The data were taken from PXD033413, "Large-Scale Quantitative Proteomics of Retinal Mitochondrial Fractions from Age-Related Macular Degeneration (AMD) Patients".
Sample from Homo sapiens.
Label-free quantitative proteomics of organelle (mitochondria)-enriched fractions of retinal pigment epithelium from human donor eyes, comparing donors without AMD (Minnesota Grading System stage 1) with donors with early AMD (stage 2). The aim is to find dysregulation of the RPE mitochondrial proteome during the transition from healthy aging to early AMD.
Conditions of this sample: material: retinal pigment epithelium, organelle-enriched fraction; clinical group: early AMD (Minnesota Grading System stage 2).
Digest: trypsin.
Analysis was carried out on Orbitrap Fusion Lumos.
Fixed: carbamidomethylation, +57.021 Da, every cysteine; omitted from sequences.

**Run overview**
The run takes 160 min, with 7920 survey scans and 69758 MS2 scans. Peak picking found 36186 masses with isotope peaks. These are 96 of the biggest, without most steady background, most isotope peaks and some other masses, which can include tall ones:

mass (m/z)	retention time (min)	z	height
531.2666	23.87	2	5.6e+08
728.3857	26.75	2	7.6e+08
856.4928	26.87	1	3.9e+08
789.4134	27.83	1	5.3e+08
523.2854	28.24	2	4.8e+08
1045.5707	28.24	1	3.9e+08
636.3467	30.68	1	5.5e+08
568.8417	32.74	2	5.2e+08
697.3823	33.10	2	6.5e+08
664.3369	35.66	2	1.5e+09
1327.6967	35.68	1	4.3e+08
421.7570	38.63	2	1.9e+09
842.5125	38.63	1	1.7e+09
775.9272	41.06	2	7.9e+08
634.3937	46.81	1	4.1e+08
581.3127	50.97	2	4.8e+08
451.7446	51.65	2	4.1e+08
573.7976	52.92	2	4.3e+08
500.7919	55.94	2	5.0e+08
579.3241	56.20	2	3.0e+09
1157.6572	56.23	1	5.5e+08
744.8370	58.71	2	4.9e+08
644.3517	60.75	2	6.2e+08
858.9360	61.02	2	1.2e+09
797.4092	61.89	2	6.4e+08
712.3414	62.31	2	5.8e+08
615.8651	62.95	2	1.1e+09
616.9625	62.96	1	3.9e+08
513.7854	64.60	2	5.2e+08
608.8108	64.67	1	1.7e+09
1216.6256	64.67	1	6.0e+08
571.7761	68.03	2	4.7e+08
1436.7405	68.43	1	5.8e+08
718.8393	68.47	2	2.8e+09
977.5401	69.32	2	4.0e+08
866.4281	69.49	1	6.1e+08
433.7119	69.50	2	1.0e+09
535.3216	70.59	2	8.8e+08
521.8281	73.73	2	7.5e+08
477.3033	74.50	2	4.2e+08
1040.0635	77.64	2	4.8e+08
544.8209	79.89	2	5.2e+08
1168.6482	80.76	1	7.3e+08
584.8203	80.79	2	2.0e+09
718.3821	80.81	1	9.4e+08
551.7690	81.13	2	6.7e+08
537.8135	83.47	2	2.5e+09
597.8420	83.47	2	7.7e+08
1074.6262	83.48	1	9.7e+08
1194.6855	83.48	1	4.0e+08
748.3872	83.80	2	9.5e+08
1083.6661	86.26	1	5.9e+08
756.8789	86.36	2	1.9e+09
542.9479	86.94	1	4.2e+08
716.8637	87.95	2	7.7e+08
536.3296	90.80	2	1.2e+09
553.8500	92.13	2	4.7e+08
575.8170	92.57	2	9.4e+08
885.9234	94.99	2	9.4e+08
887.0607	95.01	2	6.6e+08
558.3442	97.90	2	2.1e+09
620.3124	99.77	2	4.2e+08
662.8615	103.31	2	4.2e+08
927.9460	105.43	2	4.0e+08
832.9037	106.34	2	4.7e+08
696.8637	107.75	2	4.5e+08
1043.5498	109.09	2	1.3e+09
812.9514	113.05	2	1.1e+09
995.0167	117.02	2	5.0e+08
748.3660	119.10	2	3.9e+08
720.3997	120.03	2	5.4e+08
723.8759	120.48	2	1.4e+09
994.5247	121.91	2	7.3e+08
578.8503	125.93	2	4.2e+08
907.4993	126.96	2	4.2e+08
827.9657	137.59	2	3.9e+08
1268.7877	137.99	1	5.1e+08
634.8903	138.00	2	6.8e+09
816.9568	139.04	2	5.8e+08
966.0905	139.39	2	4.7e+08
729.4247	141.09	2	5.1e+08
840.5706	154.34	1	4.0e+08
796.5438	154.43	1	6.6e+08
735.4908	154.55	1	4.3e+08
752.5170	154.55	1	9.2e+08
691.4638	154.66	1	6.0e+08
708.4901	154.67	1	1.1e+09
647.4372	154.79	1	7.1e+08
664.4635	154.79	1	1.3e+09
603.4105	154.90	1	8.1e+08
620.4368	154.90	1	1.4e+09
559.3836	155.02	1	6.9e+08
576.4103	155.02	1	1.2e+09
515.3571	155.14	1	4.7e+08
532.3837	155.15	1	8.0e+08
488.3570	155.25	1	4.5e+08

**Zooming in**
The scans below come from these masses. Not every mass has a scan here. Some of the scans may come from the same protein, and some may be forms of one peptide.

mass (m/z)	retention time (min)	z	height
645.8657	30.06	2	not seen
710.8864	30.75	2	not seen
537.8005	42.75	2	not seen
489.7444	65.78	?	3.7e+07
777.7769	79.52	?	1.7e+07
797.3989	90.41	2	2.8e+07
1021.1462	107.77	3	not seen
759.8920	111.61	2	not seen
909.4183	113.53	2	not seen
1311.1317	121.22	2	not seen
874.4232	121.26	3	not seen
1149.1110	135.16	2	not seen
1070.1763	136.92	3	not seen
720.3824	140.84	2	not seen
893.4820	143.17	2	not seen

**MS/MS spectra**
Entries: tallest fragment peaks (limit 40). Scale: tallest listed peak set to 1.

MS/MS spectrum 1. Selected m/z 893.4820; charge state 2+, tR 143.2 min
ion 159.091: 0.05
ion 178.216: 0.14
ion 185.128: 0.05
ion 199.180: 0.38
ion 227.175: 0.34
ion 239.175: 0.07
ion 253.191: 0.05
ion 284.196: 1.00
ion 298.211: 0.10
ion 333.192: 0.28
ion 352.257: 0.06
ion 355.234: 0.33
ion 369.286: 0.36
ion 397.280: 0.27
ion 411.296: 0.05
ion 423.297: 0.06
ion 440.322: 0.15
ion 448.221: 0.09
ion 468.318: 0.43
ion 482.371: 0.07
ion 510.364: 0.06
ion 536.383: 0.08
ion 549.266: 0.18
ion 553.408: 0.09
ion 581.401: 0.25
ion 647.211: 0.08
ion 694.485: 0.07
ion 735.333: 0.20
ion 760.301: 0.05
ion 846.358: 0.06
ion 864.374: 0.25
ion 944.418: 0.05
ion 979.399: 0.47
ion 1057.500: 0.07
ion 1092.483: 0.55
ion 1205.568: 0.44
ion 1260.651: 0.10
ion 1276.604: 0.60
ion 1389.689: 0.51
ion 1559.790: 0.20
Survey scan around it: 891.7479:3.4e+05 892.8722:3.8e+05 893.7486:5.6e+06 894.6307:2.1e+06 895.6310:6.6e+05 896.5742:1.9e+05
Top candidate: ILGILALIDEGETDWK [99%]
Fragment annotation:
y2 333.192
y3 448.221
y4 549.266
y6 735.333
y7 864.374
y8 979.399
y9 1092.483
y10 1205.568
y11 1276.604
y12 1389.689
y14 1559.790
b2 227.175
b3 284.196
b4 397.280
b5 510.364
b6 581.401
b7 694.485
y7-H2O 846.358
a2 199.180
a4 369.286
a5 482.371
a6 553.408
internal LA 185.128
internal ILA 298.211
internal GILA 355.234
internal ILAL 411.296
immonium W 159.091

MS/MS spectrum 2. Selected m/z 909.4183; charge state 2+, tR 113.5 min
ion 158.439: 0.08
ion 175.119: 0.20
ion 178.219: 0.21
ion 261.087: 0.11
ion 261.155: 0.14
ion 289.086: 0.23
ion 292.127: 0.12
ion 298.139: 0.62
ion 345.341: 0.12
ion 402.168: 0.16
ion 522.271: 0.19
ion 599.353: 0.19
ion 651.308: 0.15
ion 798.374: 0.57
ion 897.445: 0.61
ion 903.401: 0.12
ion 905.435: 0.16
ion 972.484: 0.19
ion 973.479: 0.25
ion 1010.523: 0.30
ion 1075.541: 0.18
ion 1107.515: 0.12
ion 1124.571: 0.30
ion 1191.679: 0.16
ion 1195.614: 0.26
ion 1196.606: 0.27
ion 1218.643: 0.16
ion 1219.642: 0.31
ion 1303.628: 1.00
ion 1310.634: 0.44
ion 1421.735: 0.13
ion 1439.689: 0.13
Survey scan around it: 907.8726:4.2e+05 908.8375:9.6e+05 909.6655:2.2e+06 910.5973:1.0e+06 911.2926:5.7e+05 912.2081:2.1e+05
Top candidate: ESYQDANLVFEEFAR [99%]
Fragment annotation:
y1 175.119
y4 522.271
y5 651.308
y6 798.374
y7 897.445
y8 1010.523
y9 1124.571
y10 1195.614
y11 1310.634

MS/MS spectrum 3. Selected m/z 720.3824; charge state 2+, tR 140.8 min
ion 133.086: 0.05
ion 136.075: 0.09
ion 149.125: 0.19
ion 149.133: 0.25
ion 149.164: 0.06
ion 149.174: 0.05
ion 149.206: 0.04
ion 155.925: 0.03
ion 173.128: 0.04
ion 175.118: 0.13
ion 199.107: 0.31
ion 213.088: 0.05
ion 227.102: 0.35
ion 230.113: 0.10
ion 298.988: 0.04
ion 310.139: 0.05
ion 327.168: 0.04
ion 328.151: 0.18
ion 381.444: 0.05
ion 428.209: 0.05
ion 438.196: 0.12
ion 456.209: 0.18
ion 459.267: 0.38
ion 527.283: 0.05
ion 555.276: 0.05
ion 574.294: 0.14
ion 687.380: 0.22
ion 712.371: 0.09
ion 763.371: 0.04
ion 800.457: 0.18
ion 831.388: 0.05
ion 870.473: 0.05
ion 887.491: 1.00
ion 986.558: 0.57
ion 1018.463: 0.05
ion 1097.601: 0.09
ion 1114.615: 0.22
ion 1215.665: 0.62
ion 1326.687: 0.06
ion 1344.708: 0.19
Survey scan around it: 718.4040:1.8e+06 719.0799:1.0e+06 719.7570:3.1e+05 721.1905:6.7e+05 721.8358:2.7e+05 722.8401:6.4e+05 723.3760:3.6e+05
Top candidate: EPTQPSDARGLIR [50%]
Fragment annotation:
y1 175.118
y8 887.491
b2 227.102
b3 328.151
b4 456.209
y8-NH3 870.473
b3-H2O 310.139
b4-H2O 438.196
a2 199.107
a4 428.209
internal PTQ 327.168

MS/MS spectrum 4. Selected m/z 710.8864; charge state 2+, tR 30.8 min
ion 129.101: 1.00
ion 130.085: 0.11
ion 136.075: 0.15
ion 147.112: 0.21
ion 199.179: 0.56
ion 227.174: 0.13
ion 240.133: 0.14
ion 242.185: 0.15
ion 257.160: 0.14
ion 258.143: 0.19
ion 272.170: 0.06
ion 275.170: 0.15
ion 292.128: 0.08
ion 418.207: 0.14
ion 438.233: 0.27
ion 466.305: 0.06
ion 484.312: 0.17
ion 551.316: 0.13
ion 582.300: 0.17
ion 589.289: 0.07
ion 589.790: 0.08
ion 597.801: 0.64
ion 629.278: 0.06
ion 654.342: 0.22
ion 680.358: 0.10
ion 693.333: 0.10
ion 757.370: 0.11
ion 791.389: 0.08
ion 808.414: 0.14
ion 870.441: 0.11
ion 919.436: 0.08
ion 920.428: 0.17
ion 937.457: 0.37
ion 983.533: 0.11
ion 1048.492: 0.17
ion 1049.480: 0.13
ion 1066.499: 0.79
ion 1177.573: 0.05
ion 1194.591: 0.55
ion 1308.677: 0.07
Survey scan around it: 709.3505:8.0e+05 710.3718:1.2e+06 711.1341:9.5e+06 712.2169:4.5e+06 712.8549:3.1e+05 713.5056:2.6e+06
Top candidate: ILKEEQELYQK [99%]
Fragment annotation:
y1 147.112
y2 275.170
y3 438.233
y4 551.316
y5 680.358
y6 808.414
y7 937.457
y8 1066.499
y9 1194.591
y9++ 597.801
y10++ 654.342
b2 227.174
b4 484.312
b8 983.533
y1-H2O 129.101
y1-NH3 130.085
y2-H2O 257.160
y2-NH3 258.143
y6-NH3 791.389
y7-NH3 920.428
y8-H2O 1048.492
y8-NH3 1049.480
y9-NH3 1177.573
y9-NH3++ 589.289
a2 199.179
internal LK 242.185
internal YQ 292.128
immonium Y 136.075
y9-NH3++ isotope 589.790

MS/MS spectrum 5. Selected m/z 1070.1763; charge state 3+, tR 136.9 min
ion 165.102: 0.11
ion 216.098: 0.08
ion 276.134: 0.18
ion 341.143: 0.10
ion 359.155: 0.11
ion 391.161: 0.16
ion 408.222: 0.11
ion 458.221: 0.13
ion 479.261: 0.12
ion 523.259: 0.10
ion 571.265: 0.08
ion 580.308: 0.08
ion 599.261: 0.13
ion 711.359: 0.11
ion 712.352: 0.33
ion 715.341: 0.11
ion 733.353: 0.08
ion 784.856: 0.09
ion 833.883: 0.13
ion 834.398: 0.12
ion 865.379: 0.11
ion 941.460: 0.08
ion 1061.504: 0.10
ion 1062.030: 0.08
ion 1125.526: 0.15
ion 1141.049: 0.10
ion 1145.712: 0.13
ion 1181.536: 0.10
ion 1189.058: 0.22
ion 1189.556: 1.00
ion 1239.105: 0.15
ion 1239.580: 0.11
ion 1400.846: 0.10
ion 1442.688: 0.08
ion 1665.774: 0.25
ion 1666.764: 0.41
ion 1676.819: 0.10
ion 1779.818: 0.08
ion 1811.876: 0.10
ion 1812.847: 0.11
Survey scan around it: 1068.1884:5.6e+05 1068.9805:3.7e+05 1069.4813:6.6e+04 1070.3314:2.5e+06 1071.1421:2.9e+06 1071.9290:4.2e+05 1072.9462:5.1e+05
Top candidate: FQDATAVVPPMCLLPNSHYEQVMTAFGGK [90%]
Fragment annotation:
y4 408.222
y5 479.261
y6 580.308
y7 711.359
y14++ 784.856
y15 1665.774
y21++ 1189.058
b2 276.134
b3 391.161
b7 733.353
b7-H2O 715.341
internal DATA 359.155
internal PNSHY 599.261
internal PPMCLL 712.352
y15 isotope 1666.764

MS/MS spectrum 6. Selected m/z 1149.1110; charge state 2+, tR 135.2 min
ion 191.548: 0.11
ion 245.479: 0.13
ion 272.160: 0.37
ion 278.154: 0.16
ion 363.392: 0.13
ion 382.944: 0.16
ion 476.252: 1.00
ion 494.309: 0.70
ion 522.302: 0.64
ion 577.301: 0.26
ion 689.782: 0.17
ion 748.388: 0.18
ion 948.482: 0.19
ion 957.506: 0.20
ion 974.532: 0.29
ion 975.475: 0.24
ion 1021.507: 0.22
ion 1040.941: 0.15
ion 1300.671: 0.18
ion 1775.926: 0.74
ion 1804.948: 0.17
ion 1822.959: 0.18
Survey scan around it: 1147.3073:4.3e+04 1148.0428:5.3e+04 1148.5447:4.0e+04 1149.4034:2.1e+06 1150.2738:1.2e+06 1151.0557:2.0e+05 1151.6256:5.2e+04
Top candidate: GITLHPELFSIDNGLLTPTMK [90%]
Fragment annotation:
y2 278.154
y4 476.252
y5 577.301
y9 974.532
y16 1775.926
b3 272.160
b5 522.302
y9-NH3 957.506
y17-NH3++ 948.482
b17-NH3 1804.948
a5 494.309

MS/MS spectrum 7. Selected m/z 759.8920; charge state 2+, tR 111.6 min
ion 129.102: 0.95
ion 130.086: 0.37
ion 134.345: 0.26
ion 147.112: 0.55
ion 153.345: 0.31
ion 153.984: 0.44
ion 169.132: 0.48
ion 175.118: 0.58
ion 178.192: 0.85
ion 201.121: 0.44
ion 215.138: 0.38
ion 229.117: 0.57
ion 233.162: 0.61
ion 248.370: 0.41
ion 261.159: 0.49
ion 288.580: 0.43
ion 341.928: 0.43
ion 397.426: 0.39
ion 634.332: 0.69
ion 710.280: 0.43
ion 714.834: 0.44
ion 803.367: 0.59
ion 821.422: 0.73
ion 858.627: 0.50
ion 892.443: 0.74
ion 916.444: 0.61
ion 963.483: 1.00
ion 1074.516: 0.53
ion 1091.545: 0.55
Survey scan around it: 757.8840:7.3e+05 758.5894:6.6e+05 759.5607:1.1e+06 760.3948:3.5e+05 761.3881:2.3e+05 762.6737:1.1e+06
Top candidate: not identified

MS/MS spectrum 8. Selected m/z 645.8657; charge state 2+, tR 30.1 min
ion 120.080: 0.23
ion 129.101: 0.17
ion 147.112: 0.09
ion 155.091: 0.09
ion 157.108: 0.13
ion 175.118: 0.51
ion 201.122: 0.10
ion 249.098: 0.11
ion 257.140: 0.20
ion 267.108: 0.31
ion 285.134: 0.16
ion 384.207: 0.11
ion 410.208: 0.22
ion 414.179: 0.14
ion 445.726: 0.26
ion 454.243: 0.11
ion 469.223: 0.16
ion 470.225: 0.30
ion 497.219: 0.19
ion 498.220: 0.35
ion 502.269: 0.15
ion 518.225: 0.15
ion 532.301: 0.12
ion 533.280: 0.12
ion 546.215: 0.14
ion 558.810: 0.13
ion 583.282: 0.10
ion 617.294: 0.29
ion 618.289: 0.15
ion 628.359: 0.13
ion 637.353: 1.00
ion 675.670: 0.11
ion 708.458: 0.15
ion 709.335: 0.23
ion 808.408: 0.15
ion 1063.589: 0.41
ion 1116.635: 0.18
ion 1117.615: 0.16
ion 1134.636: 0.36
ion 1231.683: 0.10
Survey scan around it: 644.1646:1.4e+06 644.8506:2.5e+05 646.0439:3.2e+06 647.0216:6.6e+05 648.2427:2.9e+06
Top candidate: RAPEEVHALLR [99%]
Fragment annotation:
y1 175.118
y6 708.458
y9 1063.589
y9++ 532.301
y10 1134.636
b4 454.243
b5 583.282
b7++ 410.208
b8++ 445.726
b9++ 502.269
b10 1116.635
b10++ 558.810
y1-H2O 157.108
y10-NH3 1117.615
precursor-NH3++ 637.353

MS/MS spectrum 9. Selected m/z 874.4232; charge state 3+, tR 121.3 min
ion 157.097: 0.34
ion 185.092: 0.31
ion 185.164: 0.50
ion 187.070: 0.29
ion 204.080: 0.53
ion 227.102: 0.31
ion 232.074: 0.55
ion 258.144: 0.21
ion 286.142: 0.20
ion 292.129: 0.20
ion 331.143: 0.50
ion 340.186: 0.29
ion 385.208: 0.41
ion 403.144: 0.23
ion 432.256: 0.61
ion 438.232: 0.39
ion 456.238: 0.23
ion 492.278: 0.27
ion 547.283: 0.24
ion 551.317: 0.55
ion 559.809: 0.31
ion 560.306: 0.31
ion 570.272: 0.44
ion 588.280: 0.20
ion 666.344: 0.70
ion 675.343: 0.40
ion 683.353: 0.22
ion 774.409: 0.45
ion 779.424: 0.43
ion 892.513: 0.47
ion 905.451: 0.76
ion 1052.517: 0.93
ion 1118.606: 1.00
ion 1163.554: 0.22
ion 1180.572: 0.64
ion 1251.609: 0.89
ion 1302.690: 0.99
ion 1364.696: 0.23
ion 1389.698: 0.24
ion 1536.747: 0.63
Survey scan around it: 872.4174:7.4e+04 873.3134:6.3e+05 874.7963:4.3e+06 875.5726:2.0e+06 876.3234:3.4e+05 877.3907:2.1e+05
Top candidate: CAVGSILSEGEESPSPELIDLYQK [90%]
Fragment annotation:
y3 438.232
y4 551.317
y5 666.344
y6 779.424
y7 892.513
y9 1118.606
y9++ 559.809
y11 1302.690
b2 232.074
b3 331.143
b6 588.280
y2-NH3 258.144
b6-H2O 570.272
b7-H2O 683.353
a2 204.080
internal VG 157.097
internal SP 185.092
internal EG 187.070
internal PE 227.102
internal YQ 292.129
internal PEL 340.186
internal SEGE 403.144
y9++ isotope 560.306

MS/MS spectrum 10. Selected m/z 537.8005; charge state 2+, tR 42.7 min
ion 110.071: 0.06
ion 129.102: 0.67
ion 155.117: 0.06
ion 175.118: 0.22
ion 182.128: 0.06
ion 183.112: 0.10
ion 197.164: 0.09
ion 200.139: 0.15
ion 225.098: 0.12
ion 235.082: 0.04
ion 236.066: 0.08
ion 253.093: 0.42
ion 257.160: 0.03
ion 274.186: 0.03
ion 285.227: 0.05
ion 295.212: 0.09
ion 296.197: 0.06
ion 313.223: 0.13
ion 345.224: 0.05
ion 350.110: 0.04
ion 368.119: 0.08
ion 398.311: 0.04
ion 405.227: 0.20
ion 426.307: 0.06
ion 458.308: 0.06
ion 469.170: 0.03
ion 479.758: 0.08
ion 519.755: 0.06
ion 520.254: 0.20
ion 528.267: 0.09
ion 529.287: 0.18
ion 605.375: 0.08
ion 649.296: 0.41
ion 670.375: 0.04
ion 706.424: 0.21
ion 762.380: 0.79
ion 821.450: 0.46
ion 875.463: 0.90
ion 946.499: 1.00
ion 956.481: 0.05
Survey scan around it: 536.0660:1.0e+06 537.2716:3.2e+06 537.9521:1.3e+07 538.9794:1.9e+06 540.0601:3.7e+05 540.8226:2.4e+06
Top candidate: KAILEDMVR [99%]
Fragment annotation:
y1 175.118
y2 274.186
y3 405.227
y4 520.254
y5 649.296
y6 762.380
y7 875.463
y8 946.499
b2 200.139
b3 313.223
b4 426.307
b6 670.375
y2-NH3 257.160
b2-H2O 182.128
b2-NH3 183.112
b3-H2O 295.212
b3-NH3 296.197
a3 285.227
a4 398.311
precursor-NH3++ 529.287
Looks chimeric with: DHDTFLAVR (2+, m/z 537.27): b2 253.093, y3 345.224, b3 368.119, y4 458.308, b4 469.170, y5 605.375, y6 706.424, y7 821.450

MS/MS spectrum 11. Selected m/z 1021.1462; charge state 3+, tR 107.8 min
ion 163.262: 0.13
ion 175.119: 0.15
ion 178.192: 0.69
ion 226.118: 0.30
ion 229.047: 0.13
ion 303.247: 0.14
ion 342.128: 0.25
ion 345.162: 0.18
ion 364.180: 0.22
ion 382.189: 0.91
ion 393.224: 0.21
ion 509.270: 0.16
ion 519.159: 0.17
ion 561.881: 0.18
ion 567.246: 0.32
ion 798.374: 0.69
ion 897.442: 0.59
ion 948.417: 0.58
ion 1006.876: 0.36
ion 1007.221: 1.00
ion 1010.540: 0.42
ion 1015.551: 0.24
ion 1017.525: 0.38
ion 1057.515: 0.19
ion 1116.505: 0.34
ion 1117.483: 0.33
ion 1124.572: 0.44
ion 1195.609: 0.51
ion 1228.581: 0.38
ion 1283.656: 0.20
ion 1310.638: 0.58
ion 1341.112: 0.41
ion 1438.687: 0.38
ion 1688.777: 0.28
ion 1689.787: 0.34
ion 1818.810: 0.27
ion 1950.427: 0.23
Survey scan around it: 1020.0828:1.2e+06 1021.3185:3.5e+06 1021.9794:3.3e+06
Compared with scan 2, the neutral mass is about 1243.59 Da heavier. Recurring here: that scan's y1, y6, y7, y8, y9, y10 and y11.
Top candidate: LMHPQPEDPAKESYQDANLVFEEFAR [99%]
Fragment annotation:
y1 175.119
y3 393.224
y6 798.374
y7 897.442
y8 1010.540
y9 1124.572
y10 1195.609
y11 1310.638
y12 1438.687
y14 1688.777
y18++ 1057.515
b3 382.189
b8 948.417
b10 1116.505
b3-H2O 364.180
internal PQ 226.118
internal PED 342.128
y14 isotope 1689.787

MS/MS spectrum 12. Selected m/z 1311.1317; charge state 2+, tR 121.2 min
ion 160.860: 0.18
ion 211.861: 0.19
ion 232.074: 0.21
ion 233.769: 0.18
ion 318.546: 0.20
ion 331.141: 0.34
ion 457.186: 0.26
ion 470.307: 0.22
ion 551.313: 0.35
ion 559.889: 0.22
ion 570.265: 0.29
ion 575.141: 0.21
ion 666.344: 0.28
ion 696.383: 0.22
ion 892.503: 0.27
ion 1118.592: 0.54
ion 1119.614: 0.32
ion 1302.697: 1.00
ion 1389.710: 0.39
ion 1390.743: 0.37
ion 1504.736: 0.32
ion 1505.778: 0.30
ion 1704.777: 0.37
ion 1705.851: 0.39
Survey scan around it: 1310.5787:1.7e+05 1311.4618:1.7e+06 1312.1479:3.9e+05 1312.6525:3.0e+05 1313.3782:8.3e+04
Same neutral mass as scan 9, in a different charge state and at about the same time. The peaks in common include scan 9's b2, b3, y4, y5, y7, y9 and y11.
Top candidate: CAVGSILSEGEESPSPELIDLYQK [90%]
Fragment annotation:
y4 551.313
y5 666.344
y7 892.503
y9 1118.592
y11 1302.697
y12 1389.710
b2 232.074
b3 331.141
b5-H2O 457.186
b6-H2O 570.265

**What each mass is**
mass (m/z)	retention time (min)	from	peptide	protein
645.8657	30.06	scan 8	RAPEEVHALLR	DPY19L3
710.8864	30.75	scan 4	ILKEEQELYQK	MYO6
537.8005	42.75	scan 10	KAILEDMVR	ACSL1 (or a close relative)
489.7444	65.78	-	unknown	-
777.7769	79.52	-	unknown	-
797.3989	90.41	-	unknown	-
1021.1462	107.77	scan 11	LMHPQPEDPAKESYQDANLVFEEFAR	SAG
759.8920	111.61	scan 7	unknown	-
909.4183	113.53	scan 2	ESYQDANLVFEEFAR	SAG
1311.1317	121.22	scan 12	CAVGSILSEGEESPSPELIDLYQK	TEX264
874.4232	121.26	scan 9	CAVGSILSEGEESPSPELIDLYQK	TEX264
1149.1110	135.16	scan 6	GITLHPELFSIDNGLLTPTMK	ACSL1
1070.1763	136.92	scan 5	FQDATAVVPPMCLLPNSHYEQVMTAFGGK	HACL1
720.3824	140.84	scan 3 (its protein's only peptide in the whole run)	EPTQPSDARGLIR (uncertain)	NUAK1, if the peptide is right (rests on one peptide)
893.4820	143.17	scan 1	ILGILALIDEGETDWK	PPA2

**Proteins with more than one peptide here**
- Scans 2 and 11: 2 peptides of S-arrestin (SAG, P10523). These scans cover residues 359-384 of its 405 residues.
- Scans 6 and 10: 2 peptides of Long-chain-fatty-acid--CoA ligase 1 (ACSL1, P33121). These scans cover residues 632-640 and 655-675 of its 698 residues. 1 of the peptides could also come from a close relative.